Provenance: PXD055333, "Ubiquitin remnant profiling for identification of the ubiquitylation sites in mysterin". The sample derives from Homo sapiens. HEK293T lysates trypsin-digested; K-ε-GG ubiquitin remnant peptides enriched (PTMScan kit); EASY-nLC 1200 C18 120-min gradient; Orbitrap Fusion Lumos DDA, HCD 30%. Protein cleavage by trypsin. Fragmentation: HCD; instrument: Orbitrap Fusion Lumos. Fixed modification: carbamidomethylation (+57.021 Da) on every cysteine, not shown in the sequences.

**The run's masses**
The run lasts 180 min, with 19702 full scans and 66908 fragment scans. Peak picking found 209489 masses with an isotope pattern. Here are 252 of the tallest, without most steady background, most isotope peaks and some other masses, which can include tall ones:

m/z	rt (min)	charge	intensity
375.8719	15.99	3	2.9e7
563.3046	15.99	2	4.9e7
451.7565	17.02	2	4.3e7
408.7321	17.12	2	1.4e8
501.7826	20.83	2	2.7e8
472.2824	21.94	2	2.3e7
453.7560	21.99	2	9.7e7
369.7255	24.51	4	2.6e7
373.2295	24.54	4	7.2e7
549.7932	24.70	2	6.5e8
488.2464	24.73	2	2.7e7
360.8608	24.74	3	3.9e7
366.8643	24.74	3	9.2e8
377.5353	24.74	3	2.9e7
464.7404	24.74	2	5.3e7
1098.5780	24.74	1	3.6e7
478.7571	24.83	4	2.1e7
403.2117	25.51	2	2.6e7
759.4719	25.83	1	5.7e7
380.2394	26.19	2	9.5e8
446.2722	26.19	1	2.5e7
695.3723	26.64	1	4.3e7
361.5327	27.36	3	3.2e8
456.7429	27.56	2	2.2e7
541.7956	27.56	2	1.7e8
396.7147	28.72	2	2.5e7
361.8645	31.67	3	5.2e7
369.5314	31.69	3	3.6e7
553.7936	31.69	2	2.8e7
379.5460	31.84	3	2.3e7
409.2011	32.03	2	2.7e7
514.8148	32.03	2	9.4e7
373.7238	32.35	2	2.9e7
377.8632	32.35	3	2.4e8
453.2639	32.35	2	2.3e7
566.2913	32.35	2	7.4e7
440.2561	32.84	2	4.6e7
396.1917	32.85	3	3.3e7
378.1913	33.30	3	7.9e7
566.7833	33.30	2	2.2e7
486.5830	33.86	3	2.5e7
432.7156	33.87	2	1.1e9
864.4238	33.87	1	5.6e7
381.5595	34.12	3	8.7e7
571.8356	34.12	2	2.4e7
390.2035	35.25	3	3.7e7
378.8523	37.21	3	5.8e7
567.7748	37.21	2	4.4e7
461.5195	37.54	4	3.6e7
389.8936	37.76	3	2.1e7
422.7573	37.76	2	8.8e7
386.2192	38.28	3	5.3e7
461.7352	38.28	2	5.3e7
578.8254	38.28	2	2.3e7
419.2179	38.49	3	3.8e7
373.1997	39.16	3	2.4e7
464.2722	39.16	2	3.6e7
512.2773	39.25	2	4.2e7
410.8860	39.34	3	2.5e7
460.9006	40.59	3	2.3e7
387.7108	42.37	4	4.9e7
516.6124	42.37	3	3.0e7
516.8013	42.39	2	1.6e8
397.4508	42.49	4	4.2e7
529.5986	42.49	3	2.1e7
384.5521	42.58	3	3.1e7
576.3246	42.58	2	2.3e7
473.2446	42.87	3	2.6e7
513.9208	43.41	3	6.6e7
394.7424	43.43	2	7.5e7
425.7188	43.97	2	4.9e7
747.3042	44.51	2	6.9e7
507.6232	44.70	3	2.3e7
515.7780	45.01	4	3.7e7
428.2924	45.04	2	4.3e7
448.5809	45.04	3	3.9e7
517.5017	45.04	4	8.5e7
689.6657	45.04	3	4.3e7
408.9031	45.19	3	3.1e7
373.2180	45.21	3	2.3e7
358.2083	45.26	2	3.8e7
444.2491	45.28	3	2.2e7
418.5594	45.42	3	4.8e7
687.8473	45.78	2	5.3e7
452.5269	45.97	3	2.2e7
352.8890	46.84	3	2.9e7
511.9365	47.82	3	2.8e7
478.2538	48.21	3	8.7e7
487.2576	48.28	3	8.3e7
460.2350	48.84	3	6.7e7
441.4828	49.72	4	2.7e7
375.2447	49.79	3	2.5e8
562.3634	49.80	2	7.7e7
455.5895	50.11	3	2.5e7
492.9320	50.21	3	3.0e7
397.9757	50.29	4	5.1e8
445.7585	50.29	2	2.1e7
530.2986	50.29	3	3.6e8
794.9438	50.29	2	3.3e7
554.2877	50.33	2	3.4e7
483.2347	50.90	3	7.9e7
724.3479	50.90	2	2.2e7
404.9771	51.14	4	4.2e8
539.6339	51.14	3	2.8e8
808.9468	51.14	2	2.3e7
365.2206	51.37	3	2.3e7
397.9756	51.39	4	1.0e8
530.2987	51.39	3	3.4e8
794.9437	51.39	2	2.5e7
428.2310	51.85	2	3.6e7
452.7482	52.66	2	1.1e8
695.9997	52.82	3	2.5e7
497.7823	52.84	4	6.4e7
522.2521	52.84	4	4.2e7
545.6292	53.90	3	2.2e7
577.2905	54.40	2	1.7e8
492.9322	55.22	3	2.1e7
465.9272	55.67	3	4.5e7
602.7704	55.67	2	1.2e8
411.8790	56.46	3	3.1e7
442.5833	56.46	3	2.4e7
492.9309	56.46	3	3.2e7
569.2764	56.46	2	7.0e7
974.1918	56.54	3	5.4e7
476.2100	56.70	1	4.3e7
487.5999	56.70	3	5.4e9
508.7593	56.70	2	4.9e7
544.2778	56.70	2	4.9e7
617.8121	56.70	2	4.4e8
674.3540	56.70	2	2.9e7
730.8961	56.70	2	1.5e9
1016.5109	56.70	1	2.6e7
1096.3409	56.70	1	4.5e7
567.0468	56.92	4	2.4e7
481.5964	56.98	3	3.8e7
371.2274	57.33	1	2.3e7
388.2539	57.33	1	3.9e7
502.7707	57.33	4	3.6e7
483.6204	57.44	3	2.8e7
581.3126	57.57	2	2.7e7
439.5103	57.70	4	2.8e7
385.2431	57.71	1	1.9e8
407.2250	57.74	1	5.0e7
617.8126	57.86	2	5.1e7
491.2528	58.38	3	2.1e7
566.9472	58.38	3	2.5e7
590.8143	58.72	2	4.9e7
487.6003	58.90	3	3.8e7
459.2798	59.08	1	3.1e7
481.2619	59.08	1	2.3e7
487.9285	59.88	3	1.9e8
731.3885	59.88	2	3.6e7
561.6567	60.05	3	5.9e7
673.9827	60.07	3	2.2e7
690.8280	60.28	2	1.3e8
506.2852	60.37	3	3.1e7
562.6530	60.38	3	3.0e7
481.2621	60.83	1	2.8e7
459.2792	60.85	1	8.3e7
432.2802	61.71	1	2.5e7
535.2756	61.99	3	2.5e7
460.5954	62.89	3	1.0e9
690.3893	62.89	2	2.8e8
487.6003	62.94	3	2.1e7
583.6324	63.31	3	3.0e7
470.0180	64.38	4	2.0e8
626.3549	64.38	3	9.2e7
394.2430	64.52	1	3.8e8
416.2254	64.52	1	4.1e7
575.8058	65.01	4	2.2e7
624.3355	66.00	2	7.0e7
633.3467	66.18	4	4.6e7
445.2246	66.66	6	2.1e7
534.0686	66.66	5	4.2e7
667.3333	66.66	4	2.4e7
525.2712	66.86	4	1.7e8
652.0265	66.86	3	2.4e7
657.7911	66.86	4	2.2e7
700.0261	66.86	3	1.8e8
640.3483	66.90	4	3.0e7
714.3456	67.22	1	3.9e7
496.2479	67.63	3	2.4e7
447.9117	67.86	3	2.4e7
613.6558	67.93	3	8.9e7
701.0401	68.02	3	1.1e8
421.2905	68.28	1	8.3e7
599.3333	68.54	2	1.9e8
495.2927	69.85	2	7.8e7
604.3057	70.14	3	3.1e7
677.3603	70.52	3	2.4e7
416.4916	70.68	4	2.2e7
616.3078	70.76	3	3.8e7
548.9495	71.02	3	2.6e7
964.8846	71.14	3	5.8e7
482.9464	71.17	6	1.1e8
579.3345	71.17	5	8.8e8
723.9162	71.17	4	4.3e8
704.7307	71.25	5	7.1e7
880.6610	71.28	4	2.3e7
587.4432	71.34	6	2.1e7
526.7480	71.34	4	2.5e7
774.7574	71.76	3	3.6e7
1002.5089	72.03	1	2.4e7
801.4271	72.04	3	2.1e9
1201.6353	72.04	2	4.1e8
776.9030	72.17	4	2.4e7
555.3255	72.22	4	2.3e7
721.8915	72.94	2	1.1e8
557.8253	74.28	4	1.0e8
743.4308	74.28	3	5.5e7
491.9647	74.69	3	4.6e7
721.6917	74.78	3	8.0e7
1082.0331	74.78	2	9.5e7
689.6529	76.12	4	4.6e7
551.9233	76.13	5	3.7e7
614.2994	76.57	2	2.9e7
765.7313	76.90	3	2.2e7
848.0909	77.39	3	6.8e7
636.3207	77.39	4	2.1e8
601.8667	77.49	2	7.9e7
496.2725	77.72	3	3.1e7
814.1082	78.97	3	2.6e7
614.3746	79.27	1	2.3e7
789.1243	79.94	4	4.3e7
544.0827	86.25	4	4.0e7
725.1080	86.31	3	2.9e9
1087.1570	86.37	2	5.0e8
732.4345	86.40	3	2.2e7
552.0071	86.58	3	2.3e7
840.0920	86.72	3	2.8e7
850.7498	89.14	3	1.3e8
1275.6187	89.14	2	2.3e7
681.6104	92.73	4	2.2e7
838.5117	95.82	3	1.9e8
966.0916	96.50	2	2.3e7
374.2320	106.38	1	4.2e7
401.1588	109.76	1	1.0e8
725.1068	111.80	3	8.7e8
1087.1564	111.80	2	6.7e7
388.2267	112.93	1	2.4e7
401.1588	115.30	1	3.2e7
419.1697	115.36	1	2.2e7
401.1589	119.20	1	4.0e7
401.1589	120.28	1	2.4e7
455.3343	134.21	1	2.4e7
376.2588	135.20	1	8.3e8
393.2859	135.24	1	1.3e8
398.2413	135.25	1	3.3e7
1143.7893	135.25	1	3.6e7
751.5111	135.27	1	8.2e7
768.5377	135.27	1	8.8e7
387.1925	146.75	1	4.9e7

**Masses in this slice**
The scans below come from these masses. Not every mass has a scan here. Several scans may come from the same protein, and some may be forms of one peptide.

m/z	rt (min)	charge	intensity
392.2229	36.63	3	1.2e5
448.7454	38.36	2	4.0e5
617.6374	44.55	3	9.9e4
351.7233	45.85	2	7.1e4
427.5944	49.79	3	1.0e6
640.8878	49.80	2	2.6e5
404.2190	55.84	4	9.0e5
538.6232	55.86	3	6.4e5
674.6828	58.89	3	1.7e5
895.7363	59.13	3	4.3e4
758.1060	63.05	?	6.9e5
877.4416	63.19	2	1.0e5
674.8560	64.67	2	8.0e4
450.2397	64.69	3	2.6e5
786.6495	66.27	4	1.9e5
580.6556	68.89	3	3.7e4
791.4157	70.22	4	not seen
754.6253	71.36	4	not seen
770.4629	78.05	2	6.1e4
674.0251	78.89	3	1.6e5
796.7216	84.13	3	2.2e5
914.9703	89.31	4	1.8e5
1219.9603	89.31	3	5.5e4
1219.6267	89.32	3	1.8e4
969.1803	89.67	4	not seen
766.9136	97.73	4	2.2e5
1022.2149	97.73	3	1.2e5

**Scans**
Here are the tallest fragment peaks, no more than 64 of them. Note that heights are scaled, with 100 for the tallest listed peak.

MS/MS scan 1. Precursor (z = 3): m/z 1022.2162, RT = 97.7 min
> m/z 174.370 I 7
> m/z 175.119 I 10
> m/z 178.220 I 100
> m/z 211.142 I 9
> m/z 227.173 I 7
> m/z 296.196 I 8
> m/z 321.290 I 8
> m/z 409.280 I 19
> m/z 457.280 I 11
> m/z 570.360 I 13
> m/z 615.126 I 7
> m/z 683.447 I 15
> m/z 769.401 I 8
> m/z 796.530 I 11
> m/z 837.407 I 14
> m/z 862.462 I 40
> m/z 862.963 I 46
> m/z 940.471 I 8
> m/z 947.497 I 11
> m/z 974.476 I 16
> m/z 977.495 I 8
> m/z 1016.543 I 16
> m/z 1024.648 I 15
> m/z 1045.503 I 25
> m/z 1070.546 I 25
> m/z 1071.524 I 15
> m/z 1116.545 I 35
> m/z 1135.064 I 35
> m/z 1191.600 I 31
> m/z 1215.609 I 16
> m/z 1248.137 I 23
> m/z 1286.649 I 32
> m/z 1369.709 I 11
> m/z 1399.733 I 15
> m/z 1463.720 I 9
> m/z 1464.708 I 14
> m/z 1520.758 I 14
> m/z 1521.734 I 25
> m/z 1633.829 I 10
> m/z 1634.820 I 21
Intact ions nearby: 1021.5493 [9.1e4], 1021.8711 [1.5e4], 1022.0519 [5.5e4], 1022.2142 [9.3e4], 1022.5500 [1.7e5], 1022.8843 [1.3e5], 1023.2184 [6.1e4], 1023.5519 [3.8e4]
What it could be:
1) ILTK[+114.0429]LLEVSDDPQVLAVAAHDVGEYVR [99%]
Protein: V-type proton ATPase subunit H (ATP6V1H, Q9UI12)
Fragment matches: 175.119 -> y1; 837.407 -> y7; 974.476 -> y8; 1045.503 -> y9; 1116.545 -> y10; 1215.609 -> y11; 1286.649 -> y12; 1399.733 -> y13; 862.462 -> y16++; 977.495 -> y18++; 1070.546 -> y20++; 1135.064 -> y21++; 1191.600 -> y22++; 1248.137 -> y23++; 227.173 -> b2; 570.360 -> b4; 683.447 -> b5; 796.530 -> b6; 1024.648 -> b8; 1016.543 -> precursor-NH3+++; 457.280 -> LTK[+114.0429] internal; 862.963 -> y16++ isotope

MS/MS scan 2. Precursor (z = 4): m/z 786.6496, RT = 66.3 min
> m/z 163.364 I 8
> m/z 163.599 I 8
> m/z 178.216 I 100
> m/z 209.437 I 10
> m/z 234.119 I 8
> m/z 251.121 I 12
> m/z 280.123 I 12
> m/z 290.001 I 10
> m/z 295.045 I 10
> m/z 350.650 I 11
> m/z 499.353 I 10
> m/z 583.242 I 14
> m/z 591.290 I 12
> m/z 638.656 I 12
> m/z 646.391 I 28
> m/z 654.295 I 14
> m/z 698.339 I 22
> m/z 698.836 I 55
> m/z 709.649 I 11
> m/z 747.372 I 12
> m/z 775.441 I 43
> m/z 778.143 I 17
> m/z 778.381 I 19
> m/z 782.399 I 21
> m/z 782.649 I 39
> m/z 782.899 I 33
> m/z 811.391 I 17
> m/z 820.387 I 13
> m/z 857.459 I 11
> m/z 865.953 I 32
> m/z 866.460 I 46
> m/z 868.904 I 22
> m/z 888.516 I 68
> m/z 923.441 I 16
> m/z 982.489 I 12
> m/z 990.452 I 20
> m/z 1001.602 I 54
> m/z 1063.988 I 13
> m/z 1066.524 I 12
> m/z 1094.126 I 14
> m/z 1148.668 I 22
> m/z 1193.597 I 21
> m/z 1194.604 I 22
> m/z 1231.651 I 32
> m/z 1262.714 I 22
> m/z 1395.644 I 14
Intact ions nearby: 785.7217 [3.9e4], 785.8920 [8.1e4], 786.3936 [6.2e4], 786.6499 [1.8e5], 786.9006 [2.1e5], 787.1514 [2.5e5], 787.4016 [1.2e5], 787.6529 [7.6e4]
What it could be:
1) QAALK[+114.0429]SHYADVDPENQNFLLESNLGKK [90%]
Protein: Sodium-coupled neutral amino acid symporter 2 (SLC38A2, Q96QD8)
Fragment matches: 646.391 -> y6; 775.441 -> y7; 888.516 -> y8; 1001.602 -> y9; 1148.668 -> y10; 1262.714 -> y11; 865.953 -> y15++; 820.387 -> b14++; 591.290 -> b10-H2O++; 698.339 -> b12-H2O++; 698.836 -> b12-NH3++; 811.391 -> b14-H2O++; 868.904 -> b15-NH3++; 782.399 -> precursor-NH3++++; 782.649 -> precursor-NH3++++ isotope; 782.899 -> precursor-NH3++++ 2nd isotope; 866.460 -> y15++ isotope

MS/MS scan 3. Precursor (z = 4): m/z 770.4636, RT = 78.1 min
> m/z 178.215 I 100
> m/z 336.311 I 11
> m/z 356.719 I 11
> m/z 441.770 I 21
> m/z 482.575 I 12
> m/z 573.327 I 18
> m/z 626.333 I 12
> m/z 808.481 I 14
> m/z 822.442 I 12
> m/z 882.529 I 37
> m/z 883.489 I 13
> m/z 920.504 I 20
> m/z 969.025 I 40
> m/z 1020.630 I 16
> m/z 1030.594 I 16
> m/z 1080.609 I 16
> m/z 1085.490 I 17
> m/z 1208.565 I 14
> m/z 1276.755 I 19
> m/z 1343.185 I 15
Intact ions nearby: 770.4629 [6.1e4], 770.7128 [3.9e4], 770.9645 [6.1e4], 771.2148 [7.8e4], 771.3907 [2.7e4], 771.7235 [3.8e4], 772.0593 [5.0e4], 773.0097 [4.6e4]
What it could be:
1) IKGPNAVQLVK[+114.0429]TTPLKPSPLPVIPDTIK [30%]
2) IKGPNAVQLVKTTPLK[+114.0429]PSPLPVIPDTIK [25%]
3) something unlisted [45%]
Protein: E3 ubiquitin-protein ligase HUWE1 (HUWE1, Q7Z6Z7), if the peptide is right
Fragment matches for the leading candidate: 573.327 -> y5; 882.529 -> y8; 441.770 -> y8++; 1276.755 -> y12; 808.481 -> b8; 1020.630 -> b10

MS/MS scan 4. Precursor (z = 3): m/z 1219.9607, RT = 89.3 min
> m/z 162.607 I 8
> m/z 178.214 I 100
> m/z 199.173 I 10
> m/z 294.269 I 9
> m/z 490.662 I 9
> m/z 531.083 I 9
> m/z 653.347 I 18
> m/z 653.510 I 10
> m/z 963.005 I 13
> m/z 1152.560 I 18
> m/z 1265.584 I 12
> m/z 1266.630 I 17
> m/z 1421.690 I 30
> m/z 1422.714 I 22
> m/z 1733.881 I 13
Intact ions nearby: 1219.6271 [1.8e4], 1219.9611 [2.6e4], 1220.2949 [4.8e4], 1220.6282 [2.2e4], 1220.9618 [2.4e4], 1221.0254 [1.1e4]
What it could be:
1) ESQLAHIK[+114.0429]DEPPPLSPAPLTPATPSSLDPFFSR with an M+1 precursor [60%]
2) something unlisted [40%]
Protein: E3 ubiquitin-protein ligase HUWE1 (HUWE1, Q7Z6Z7), if the peptide is right
Fragment matches: 653.347 -> y5; 1152.560 -> y10; 1421.690 -> y13; 963.005 -> b17++

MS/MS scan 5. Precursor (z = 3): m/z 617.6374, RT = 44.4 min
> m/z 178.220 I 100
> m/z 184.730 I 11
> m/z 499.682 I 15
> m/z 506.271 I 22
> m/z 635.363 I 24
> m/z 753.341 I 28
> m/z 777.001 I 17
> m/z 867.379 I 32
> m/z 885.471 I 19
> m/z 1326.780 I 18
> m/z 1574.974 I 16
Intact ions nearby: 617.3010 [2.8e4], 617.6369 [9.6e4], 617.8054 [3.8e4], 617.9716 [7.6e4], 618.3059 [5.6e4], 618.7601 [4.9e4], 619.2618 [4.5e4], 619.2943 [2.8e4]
What it could be:
1) LK[+114.0429]GHTSFVNSCYPAR [90%]
Protein: U5 small nuclear ribonucleoprotein 40 kDa protein (SNRNP40, Q96DI7)
Fragment matches: 506.271 -> y4; 753.341 -> y6; 867.379 -> y7; 885.471 -> b7

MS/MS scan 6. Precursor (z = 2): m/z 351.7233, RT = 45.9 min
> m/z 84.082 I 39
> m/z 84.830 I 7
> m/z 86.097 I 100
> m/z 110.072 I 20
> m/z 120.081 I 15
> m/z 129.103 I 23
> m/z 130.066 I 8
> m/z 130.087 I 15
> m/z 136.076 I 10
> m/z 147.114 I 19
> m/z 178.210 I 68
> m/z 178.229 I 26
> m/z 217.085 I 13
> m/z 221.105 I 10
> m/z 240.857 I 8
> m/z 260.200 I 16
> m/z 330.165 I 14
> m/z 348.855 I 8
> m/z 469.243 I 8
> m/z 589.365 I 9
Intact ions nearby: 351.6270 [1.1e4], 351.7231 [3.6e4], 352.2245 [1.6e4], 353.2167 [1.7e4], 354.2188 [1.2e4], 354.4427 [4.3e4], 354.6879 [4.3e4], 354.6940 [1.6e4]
What it could be: no reliable match

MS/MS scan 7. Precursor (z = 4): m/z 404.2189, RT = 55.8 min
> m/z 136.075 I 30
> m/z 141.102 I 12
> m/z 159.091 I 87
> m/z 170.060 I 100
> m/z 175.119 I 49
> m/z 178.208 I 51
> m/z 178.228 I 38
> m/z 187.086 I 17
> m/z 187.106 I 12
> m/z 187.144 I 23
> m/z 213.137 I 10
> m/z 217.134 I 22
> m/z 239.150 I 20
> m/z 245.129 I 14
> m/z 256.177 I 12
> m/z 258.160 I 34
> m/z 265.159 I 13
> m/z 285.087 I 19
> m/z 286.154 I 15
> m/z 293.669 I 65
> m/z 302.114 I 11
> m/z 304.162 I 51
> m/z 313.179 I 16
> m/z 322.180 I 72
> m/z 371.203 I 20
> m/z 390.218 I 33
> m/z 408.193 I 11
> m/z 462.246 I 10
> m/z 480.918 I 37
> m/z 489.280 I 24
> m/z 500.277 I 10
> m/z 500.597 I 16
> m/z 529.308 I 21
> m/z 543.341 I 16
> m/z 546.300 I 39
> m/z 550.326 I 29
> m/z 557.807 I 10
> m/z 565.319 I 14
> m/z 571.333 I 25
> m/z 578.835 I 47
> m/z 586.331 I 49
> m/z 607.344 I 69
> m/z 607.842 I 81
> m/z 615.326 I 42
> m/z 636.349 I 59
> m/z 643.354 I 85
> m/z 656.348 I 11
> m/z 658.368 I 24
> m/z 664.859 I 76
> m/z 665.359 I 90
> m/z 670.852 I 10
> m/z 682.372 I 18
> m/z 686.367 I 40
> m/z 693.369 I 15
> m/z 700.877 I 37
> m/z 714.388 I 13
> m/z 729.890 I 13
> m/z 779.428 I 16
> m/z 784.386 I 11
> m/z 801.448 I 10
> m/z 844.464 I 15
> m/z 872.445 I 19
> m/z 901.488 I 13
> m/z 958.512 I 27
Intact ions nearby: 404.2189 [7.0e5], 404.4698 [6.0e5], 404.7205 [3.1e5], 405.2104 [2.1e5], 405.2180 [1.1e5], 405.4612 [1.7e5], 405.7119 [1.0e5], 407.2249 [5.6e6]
What it could be:
1) VWDVRPFAPK[+114.0429]ER [99%]
Protein: U5 small nuclear ribonucleoprotein 40 kDa protein (SNRNP40, Q96DI7)
Fragment matches: 175.119 -> y1; 304.162 -> y2; 546.300 -> y3; 643.354 -> y4; 322.180 -> y4++; 714.388 -> y5; 958.512 -> y7; 557.807 -> y8++; 607.344 -> y9++; 664.859 -> y10++; 286.154 -> b2; 656.348 -> b5; 258.160 -> a2; 371.203 -> DVR internal; 159.091 -> immonium W; 607.842 -> y9++ isotope; 665.359 -> y10++ isotope

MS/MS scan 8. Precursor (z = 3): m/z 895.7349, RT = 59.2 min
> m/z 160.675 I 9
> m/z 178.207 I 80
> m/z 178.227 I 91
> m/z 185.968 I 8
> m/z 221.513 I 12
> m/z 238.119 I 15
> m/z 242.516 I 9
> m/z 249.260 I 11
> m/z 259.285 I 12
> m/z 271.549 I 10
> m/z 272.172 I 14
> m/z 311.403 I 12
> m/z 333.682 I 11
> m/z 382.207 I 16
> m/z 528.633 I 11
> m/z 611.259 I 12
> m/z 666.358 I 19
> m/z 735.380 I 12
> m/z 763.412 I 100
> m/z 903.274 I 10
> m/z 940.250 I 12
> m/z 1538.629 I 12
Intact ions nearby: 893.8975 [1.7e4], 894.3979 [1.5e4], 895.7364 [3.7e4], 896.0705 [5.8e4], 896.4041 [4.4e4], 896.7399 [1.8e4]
What it could be:
1) IHTGEKPYECDECGK[+114.0429]AFITCR [60%]
2) something unlisted [40%]
Protein: Zinc finger protein 62 homolog (ZFP62, Q8NB50), if the peptide is right
Fragment matches: 666.358 -> b6; 333.682 -> b6++; 763.412 -> b7; 382.207 -> b7++

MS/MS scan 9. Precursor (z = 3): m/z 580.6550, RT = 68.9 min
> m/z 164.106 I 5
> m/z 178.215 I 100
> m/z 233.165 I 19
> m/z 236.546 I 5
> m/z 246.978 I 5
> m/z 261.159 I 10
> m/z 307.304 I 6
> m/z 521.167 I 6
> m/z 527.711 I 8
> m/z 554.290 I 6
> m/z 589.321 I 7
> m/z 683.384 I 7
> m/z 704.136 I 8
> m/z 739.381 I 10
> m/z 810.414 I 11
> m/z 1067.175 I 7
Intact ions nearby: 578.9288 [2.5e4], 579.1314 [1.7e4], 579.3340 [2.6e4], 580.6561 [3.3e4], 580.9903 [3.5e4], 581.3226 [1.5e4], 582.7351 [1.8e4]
What it could be:
1) FLVVTQK[+114.0429]AAFTCIK [60%]
2) something unlisted [40%]
Protein: E3 ubiquitin-protein ligase HUWE1 (HUWE1, Q7Z6Z7), if the peptide is right
Fragment matches: 739.381 -> y6; 810.414 -> y7; 261.159 -> b2; 233.165 -> a2

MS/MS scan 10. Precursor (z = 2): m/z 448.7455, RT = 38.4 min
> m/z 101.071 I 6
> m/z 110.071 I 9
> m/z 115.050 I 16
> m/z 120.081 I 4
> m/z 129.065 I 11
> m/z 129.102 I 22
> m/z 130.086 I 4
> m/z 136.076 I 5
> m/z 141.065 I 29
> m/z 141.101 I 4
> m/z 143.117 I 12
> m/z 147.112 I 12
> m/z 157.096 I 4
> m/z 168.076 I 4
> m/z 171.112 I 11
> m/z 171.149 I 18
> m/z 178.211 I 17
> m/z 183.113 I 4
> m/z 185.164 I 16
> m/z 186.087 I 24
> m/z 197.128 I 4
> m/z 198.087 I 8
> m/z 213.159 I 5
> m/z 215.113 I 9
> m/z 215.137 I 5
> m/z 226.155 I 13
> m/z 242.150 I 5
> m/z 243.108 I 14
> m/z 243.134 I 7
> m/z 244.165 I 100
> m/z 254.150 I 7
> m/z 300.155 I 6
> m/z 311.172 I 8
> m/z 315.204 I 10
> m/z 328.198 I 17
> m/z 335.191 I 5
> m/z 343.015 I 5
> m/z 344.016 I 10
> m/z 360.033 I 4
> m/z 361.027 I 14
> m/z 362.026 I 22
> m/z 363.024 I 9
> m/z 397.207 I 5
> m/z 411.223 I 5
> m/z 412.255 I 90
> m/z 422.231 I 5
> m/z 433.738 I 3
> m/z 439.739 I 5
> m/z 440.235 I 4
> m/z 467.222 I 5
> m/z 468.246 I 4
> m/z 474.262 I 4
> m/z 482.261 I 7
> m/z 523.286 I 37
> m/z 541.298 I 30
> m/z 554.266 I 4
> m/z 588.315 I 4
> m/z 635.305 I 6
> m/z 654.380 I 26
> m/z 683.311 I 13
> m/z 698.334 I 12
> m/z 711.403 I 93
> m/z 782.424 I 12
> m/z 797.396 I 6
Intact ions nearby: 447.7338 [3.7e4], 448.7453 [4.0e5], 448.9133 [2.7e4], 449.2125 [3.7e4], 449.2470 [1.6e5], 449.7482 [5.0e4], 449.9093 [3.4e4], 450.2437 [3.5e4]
What it could be:
1) GGAGLEPAPK [99%]
Protein: Homeobox protein unc-4 homolog (UNCX, A6NJT0)
Fragment matches: 147.112 -> y1; 244.165 -> y2; 315.204 -> y3; 412.255 -> y4; 541.298 -> y5; 654.380 -> y6; 711.403 -> y7; 115.050 -> b2; 186.087 -> b3; 243.108 -> b4; 129.102 -> y1-H2O; 130.086 -> y1-NH3; 226.155 -> y2-H2O; 523.286 -> y5-H2O; 411.223 -> y9-H2O++; 168.076 -> b3-H2O; 467.222 -> b6-H2O; 215.113 -> a4; 439.739 -> precursor-H2O++; 440.235 -> precursor-NH3++; 101.071 -> GA-CO internal; 129.065 -> GA internal; 143.117 -> GL-CO internal; 171.112 -> GL internal; 215.137 -> LE-CO internal; 242.150 -> AGL internal; 243.134 -> LE internal; 300.155 -> GLE internal; 397.207 -> GLEP internal

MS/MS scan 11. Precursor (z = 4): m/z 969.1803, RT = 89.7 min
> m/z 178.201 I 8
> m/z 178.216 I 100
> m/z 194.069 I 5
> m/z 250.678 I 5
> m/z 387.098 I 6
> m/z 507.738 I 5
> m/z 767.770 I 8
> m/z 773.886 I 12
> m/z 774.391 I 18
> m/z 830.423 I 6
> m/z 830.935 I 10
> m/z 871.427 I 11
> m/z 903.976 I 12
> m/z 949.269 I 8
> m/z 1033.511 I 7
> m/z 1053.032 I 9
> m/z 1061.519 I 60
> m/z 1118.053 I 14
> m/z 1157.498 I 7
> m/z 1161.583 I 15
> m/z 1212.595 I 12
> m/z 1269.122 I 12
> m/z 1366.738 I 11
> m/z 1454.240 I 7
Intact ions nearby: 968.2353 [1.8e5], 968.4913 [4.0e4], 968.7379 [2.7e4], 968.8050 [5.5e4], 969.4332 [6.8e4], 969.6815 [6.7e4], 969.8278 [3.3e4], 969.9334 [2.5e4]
What it could be:
1) ECDSDDNMGAK[+114.0429]NTSIGEEFISTEDVELEEAIRR [90%]
Protein: E3 SUMO-protein ligase ZNF451 (ZNF451, Q9Y4E5)
Fragment matches: 773.886 -> y13++; 830.423 -> y14++; 903.976 -> y15++; 1061.519 -> y18++; 1118.053 -> y19++; 1161.583 -> y20++; 1269.122 -> y22++; 1454.240 -> y25++; 387.098 -> b3-H2O; 949.269 -> b8-H2O; 767.770 -> b13-H2O++; 774.391 -> y13++ isotope

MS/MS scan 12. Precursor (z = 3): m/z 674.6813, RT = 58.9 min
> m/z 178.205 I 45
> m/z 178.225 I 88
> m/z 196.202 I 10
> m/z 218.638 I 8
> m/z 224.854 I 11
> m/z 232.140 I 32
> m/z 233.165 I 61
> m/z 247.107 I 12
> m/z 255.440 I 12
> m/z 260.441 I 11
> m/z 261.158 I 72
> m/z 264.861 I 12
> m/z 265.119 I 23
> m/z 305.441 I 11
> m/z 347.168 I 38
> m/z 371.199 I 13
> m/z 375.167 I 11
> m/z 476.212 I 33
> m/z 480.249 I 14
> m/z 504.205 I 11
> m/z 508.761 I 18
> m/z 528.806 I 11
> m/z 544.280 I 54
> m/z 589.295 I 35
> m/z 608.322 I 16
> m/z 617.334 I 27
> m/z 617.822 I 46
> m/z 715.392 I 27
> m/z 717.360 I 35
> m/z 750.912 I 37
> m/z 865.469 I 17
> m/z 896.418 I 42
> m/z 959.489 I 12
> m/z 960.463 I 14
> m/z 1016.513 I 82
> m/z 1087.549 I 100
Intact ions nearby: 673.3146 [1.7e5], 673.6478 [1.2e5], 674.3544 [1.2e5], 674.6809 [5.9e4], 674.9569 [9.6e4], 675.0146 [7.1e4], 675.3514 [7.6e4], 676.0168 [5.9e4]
What it could be:
1) EYTQATIYVHKVVDNK[+114.0429] [80%]
2) EYTQATIYVHK[+114.0429]VVDNK [10%]
Protein: Ubiquitin carboxyl-terminal hydrolase 48 (USP48, Q86UV5)
Fragment matches for the leading candidate: 261.158 -> y1; 589.295 -> y4; 608.322 -> y9++; 715.392 -> y11++; 750.912 -> y12++; 865.469 -> y14++; 504.205 -> b4-H2O; 265.119 -> a2

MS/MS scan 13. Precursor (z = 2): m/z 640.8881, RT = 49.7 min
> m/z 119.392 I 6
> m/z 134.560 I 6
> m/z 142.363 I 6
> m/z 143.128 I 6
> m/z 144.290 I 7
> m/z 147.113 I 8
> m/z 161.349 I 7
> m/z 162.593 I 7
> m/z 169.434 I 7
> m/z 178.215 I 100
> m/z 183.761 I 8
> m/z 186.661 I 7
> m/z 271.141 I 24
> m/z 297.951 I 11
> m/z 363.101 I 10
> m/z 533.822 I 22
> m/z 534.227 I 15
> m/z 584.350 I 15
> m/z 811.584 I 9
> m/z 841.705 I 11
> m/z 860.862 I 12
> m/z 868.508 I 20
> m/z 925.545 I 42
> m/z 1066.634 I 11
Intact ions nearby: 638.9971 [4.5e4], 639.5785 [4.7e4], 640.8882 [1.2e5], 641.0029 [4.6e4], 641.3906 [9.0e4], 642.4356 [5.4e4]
What it could be:
1) IK[+114.0429]GPNAVQLVK [90%]
Protein: E3 ubiquitin-protein ligase HUWE1 (HUWE1, Q7Z6Z7)
Fragment matches: 147.113 -> y1; 868.508 -> y8; 925.545 -> y9; 584.350 -> y10++

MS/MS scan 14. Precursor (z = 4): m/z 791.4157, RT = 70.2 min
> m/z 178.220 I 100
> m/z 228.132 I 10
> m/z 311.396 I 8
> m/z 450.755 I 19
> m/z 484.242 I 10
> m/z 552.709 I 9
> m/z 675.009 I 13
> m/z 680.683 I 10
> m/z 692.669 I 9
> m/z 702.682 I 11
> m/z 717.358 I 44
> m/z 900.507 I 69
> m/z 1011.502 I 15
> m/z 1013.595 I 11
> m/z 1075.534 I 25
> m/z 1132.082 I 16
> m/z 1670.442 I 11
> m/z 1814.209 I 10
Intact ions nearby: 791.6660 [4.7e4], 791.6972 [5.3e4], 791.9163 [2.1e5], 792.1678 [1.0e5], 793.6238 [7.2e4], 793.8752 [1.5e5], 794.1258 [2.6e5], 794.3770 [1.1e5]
What it could be:
1) LNNK[+114.0429]SVILEGDREHSSGAQIPVDLSELK [60%]
2) something unlisted [40%]
Protein: DNA polymerase alpha subunit B (POLA2, Q14181), if the peptide is right
Fragment matches: 900.507 -> y8; 450.755 -> y8++; 1013.595 -> y9; 228.132 -> b2; 1011.502 -> b18++; 1075.534 -> b19++; 717.358 -> b19+++; 1132.082 -> b20++

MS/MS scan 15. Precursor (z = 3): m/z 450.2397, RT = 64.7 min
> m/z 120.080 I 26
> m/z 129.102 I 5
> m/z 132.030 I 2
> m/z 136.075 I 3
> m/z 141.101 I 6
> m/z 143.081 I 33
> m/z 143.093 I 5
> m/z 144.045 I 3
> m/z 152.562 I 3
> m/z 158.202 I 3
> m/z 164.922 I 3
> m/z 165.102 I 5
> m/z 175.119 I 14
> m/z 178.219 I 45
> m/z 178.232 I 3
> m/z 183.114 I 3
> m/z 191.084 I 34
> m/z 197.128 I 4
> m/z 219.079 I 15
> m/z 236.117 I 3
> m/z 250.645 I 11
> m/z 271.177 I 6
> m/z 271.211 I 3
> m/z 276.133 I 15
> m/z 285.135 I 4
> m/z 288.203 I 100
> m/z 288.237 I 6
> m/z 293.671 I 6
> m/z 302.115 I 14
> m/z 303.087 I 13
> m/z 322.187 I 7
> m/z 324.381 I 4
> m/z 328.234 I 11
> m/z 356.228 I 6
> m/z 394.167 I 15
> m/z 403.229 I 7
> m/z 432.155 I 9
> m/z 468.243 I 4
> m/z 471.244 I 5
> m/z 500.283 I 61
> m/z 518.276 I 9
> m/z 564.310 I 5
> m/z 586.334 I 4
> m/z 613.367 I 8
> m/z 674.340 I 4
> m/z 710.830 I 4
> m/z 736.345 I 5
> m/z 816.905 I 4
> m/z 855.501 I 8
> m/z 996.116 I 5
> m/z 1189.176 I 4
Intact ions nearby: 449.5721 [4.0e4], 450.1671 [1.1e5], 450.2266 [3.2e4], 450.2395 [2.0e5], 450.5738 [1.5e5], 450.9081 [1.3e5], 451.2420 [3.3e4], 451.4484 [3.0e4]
What it could be:
1) SMFQK[+114.0429]LPDIR [99%]
Protein: DNA polymerase alpha subunit B (POLA2, Q14181)
Fragment matches: 175.119 -> y1; 288.203 -> y2; 403.229 -> y3; 500.283 -> y4; 250.645 -> y4++; 613.367 -> y5; 855.501 -> y6; 219.079 -> b2; 736.345 -> b5; 271.177 -> y2-NH3; 191.084 -> a2; 276.133 -> FQ internal; 328.234 -> K[+114.0429]L-CO internal; 356.228 -> K[+114.0429]L internal; 120.080 -> immonium F

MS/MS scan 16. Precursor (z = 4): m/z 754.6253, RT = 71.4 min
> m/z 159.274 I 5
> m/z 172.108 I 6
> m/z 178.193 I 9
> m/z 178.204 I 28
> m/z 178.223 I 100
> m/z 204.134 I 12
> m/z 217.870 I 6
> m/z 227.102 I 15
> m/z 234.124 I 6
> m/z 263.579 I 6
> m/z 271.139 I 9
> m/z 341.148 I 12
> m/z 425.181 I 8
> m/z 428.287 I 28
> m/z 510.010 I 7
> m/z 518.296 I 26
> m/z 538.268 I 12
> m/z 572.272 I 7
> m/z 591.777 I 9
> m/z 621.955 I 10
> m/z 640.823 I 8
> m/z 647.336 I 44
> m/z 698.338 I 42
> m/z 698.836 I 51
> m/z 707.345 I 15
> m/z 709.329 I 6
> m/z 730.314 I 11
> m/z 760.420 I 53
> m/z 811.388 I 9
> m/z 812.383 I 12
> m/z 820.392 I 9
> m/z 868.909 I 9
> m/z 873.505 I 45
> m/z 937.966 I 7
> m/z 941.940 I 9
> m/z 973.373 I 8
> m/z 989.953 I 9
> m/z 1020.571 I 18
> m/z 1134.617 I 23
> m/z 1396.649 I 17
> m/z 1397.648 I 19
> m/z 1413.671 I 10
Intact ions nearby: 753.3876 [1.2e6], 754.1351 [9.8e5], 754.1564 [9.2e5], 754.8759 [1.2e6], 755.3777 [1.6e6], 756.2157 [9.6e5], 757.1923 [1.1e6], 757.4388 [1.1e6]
Relative to scan 2, this peptide measures about 128.10 Da lighter. Shared peaks include scan 2's b14++. Moved by the same mass: that scan's y6 to 518.296 (y5 here), y7 to 647.336 (y6 here), y8 to 760.420 (y7 here), y9 to 873.505 (y8 here), y10 to 1020.571 (y9 here).
What it could be:
1) QAALK[+114.0429]SHYADVDPENQNFLLESNLGK [90%]
Protein: Sodium-coupled neutral amino acid symporter 2 (SLC38A2, Q96QD8)
Fragment matches: 204.134 -> y2; 518.296 -> y5; 647.336 -> y6; 760.420 -> y7; 873.505 -> y8; 1020.571 -> y9; 1134.617 -> y10; 271.139 -> b3; 1413.671 -> b12; 707.345 -> b12++; 820.392 -> b14++; 591.777 -> b10-NH3++; 640.823 -> b11-H2O++; 1396.649 -> b12-NH3; 698.338 -> b12-H2O++; 698.836 -> b12-NH3++; 811.388 -> b14-H2O++; 868.909 -> b15-NH3++; 989.953 -> b17-NH3++; 172.108 -> a2; 227.102 -> PE internal; 341.148 -> PEN internal; 730.314 -> PENQNF internal; 1397.648 -> b12-NH3 isotope

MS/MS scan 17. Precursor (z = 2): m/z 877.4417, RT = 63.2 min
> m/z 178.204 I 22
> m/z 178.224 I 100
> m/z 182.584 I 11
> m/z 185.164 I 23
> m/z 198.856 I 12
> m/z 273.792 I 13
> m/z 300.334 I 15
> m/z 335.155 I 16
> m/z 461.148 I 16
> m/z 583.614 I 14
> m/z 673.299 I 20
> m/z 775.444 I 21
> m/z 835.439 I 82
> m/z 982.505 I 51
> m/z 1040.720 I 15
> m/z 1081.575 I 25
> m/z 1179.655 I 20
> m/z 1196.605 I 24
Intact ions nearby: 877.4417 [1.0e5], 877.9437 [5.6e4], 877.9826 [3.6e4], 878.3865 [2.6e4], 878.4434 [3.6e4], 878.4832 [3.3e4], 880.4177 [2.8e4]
What it could be:
1) LVTDEDVFPTK[+114.0429]YGR [90%]
Protein: MOB kinase activator 2 (MOB2, Q70IA6)
Fragment matches: 835.439 -> y6; 982.505 -> y7; 1081.575 -> y8; 1196.605 -> y9; 673.299 -> b6; 185.164 -> a2; 461.148 -> TDED internal

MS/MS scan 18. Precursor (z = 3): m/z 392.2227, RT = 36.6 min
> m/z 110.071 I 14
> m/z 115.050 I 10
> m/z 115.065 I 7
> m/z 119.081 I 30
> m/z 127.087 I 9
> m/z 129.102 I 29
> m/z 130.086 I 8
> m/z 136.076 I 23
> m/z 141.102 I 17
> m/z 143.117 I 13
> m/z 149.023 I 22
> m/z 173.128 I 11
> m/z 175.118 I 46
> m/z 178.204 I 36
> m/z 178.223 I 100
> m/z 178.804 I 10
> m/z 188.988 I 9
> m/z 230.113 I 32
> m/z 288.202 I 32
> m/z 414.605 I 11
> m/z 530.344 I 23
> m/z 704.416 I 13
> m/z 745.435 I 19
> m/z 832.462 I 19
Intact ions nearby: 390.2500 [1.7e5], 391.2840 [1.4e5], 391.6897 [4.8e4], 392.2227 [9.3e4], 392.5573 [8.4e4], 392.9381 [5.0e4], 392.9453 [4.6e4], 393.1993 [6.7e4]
What it could be:
1) TQLSSQK[+114.0429]LR [99%]
Protein: V-type proton ATPase subunit H (ATP6V1H, Q9UI12)
Fragment matches: 175.118 -> y1; 288.202 -> y2; 530.344 -> y3; 745.435 -> y5; 832.462 -> y6; 230.113 -> b2

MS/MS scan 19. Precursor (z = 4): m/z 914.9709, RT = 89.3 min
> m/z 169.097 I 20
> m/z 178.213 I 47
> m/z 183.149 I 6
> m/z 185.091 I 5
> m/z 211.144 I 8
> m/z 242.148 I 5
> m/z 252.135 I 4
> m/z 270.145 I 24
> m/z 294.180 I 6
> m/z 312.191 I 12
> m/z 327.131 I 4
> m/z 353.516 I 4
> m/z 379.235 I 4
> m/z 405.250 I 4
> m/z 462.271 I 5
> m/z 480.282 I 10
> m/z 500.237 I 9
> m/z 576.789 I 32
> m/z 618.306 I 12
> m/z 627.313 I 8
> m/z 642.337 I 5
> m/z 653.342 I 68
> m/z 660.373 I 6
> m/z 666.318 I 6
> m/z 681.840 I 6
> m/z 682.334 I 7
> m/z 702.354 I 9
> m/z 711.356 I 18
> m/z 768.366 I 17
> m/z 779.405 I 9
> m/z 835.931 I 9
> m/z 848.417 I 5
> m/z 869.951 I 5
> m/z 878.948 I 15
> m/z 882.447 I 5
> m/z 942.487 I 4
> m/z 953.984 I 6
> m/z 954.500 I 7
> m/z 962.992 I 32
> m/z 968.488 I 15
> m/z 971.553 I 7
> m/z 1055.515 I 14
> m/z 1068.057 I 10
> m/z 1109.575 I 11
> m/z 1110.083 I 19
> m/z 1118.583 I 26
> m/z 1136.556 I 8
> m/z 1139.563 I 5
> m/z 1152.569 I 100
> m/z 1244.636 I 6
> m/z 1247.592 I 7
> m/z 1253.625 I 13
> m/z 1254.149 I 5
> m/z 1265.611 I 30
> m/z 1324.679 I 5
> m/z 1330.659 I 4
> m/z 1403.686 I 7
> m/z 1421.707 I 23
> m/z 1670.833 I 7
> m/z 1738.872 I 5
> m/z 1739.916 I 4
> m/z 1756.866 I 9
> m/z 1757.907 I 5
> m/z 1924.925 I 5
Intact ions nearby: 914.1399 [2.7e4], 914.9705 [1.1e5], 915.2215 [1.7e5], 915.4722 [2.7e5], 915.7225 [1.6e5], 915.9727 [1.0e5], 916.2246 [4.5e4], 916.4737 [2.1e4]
What it could be:
1) ESQLAHIK[+114.0429]DEPPPLSPAPLTPATPSSLDPFFSR [99%]
Protein: E3 ubiquitin-protein ligase HUWE1 (HUWE1, Q7Z6Z7)
Fragment matches: 653.342 -> y5; 768.366 -> y6; 968.488 -> y8; 1055.515 -> y9; 1152.569 -> y10; 576.789 -> y10++; 1253.625 -> y11; 627.313 -> y11++; 1421.707 -> y13; 711.356 -> y13++; 666.318 -> b6; 779.405 -> b7; 1265.611 -> b10; 681.840 -> b11++; 878.948 -> b15++; 962.992 -> b17++; 642.337 -> b17+++; 1068.057 -> b19++; 1118.583 -> b20++; 618.306 -> y11-H2O++; 1403.686 -> y13-H2O; 702.354 -> y13-H2O++; 942.487 -> y18-NH3++; 327.131 -> b3-H2O; 1247.592 -> b10-H2O; 1738.872 -> b15-H2O; 953.984 -> b17-H2O++; 1109.575 -> b20-H2O++; 1244.636 -> b23-NH3++; 169.097 -> PA internal; 183.149 -> PL-CO internal; 185.091 -> SP internal; 211.144 -> PL internal; 242.148 -> QL internal; 252.135 -> TPA-H2O internal; 270.145 -> TPA internal; 294.180 -> PLT-H2O internal; 312.191 -> PLT internal; 379.235 -> PAPL internal; 405.250 -> PPPL internal; 480.282 -> PAPLT internal; 500.237 -> PSSLD internal; 1110.083 -> b20-H2O++ isotope

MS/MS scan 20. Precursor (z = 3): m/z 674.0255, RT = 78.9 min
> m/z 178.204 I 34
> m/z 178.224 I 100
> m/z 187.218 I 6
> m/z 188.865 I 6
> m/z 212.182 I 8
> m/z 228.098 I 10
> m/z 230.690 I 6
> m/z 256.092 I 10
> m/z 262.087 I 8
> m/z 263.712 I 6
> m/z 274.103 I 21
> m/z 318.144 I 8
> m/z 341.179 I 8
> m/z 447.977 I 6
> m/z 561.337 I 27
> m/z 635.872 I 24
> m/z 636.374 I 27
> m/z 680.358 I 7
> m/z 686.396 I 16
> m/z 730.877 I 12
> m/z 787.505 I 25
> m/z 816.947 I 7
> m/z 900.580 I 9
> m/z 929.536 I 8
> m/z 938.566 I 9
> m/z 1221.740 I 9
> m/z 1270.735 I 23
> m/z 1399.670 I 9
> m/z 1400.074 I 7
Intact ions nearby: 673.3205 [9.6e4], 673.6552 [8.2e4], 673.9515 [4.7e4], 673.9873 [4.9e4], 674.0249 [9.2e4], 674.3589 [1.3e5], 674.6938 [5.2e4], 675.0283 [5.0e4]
What it could be:
1) DGTIDFTPGSELLITK[+114.0429]AK [85%]
2) something unlisted [15%]
Protein: Unconventional myosin-Ic (MYO1C, O00159)
Fragment matches: 561.337 -> y4; 787.505 -> y6; 900.580 -> y7; 1270.735 -> y11; 635.872 -> y11++; 686.396 -> y12++; 274.103 -> b3; 256.092 -> b3-H2O; 636.374 -> y11++ isotope

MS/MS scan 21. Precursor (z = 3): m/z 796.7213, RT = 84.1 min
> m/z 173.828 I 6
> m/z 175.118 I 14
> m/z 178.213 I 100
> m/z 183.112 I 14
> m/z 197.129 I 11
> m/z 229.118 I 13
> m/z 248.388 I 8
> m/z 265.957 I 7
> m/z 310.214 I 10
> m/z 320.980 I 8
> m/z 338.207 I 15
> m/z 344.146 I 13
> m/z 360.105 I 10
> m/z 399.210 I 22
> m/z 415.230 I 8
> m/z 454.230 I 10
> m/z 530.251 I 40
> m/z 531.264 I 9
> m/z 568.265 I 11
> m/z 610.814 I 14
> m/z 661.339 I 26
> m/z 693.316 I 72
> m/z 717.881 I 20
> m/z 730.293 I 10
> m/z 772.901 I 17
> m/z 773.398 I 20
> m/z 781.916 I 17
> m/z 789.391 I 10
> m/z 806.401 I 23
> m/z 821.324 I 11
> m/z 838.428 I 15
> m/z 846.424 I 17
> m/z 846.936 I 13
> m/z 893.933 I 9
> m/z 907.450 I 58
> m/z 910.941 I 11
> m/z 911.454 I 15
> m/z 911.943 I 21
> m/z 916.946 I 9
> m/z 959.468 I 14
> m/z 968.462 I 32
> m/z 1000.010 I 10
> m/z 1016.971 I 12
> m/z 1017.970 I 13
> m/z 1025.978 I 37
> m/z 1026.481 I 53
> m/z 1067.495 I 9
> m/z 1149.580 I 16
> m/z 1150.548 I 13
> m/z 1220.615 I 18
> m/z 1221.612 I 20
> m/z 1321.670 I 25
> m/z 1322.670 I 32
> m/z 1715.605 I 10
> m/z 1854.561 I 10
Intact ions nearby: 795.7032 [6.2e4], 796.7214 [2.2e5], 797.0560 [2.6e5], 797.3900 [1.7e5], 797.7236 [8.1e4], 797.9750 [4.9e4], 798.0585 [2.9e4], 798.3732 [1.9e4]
What it could be:
1) [-17.0265]-QLLDDEEQLTAK[+114.0429]TLYMSHR [99%]
Protein: Extended synaptotagmin-1 (ESYT1, Q9BSJ8)
Fragment matches: 175.118 -> y1; 399.210 -> y3; 530.251 -> y4; 693.316 -> y5; 806.401 -> y6; 907.450 -> y7; 454.230 -> y7++; 1149.580 -> y8; 1220.615 -> y9; 610.814 -> y9++; 1321.670 -> y10; 661.339 -> y10++; 717.881 -> y11++; 781.916 -> y12++; 846.424 -> y13++; 910.941 -> y14++; 968.462 -> y15++; 1025.978 -> y16++; 338.207 -> b3; 568.265 -> b5; 1067.495 -> b9; 772.901 -> y12-H2O++; 773.398 -> y12-NH3++; 959.468 -> y15-H2O++; 1016.971 -> y16-H2O++; 1150.548 -> b10-H2O; 197.129 -> a2; 310.214 -> a3; 229.118 -> LD internal; 344.146 -> LDD internal; 360.105 -> DDE internal; 415.230 -> TAK[+114.0429] internal; 1026.481 -> y16++ isotope; 1221.612 -> y9 isotope; 1322.670 -> y10 isotope

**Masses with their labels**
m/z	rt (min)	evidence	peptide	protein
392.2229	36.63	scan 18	TQLSSQK[+114.0429]LR	ATP6V1H
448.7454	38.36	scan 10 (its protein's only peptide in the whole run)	GGAGLEPAPK	UNCX (rests on one peptide)
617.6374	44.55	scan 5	LK[+114.0429]GHTSFVNSCYPAR	SNRNP40
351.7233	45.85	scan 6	unassigned	-
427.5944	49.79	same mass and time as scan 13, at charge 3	IK[+114.0429]GPNAVQLVK	HUWE1
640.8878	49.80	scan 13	IK[+114.0429]GPNAVQLVK	HUWE1
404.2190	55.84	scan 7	VWDVRPFAPK[+114.0429]ER	SNRNP40
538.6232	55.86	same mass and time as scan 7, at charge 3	VWDVRPFAPK[+114.0429]ER	SNRNP40
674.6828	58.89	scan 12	EYTQATIYVHKVVDNK[+114.0429] (site uncertain)	USP48
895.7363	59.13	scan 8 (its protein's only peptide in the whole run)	IHTGEKPYECDECGK[+114.0429]AFITCR (uncertain)	ZFP62, if the peptide is right (rests on one peptide)
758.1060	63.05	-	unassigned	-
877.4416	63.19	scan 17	LVTDEDVFPTK[+114.0429]YGR	MOB2
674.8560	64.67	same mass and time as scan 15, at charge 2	SMFQK[+114.0429]LPDIR	POLA2
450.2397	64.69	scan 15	SMFQK[+114.0429]LPDIR	POLA2
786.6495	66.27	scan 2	QAALK[+114.0429]SHYADVDPENQNFLLESNLGKK	SLC38A2
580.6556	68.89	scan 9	FLVVTQK[+114.0429]AAFTCIK (uncertain)	HUWE1, if the peptide is right
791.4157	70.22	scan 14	LNNK[+114.0429]SVILEGDREHSSGAQIPVDLSELK (uncertain)	POLA2, if the peptide is right
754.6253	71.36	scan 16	QAALK[+114.0429]SHYADVDPENQNFLLESNLGK	SLC38A2
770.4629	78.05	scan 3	IKGPNAVQLVK[+114.0429]TTPLKPSPLPVIPDTIK (only a guess)	HUWE1, if the peptide is right
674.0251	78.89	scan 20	DGTIDFTPGSELLITK[+114.0429]AK	MYO1C
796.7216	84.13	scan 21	[-17.0265]-QLLDDEEQLTAK[+114.0429]TLYMSHR	ESYT1
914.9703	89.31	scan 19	ESQLAHIK[+114.0429]DEPPPLSPAPLTPATPSSLDPFFSR	HUWE1
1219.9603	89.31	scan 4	ESQLAHIK[+114.0429]DEPPPLSPAPLTPATPSSLDPFFSR with an M+1 precursor (uncertain)	HUWE1, if the peptide is right
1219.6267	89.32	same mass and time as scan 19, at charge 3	ESQLAHIK[+114.0429]DEPPPLSPAPLTPATPSSLDPFFSR	HUWE1
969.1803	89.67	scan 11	ECDSDDNMGAK[+114.0429]NTSIGEEFISTEDVELEEAIRR	ZNF451
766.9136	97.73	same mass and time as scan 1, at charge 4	ILTK[+114.0429]LLEVSDDPQVLAVAAHDVGEYVR	ATP6V1H
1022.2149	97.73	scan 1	ILTK[+114.0429]LLEVSDDPQVLAVAAHDVGEYVR	ATP6V1H

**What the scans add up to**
- Scans 1 and 18: 2 peptides of V-type proton ATPase subunit H (ATP6V1H, Q9UI12). These scans cover residues 170-178 and 393-419 of its 483 residues.
- Scans 2 and 16: 2 peptides of Sodium-coupled neutral amino acid symporter 2 (SLC38A2, Q96QD8). These scans cover residues 34-60 of its 506 residues.
- Scans 5 and 7: 2 peptides of U5 small nuclear ribonucleoprotein 40 kDa protein (SNRNP40, Q96DI7). These scans cover residues 147-161 and 261-272 of its 357 residues.
- Scans 13 and 19: 2 peptides of E3 ubiquitin-protein ligase HUWE1 (HUWE1, Q7Z6Z7). These scans cover residues 1916-1926 and 3905-3937 of its 4374 residues. Scans 3, 4 and 9 may belong here too.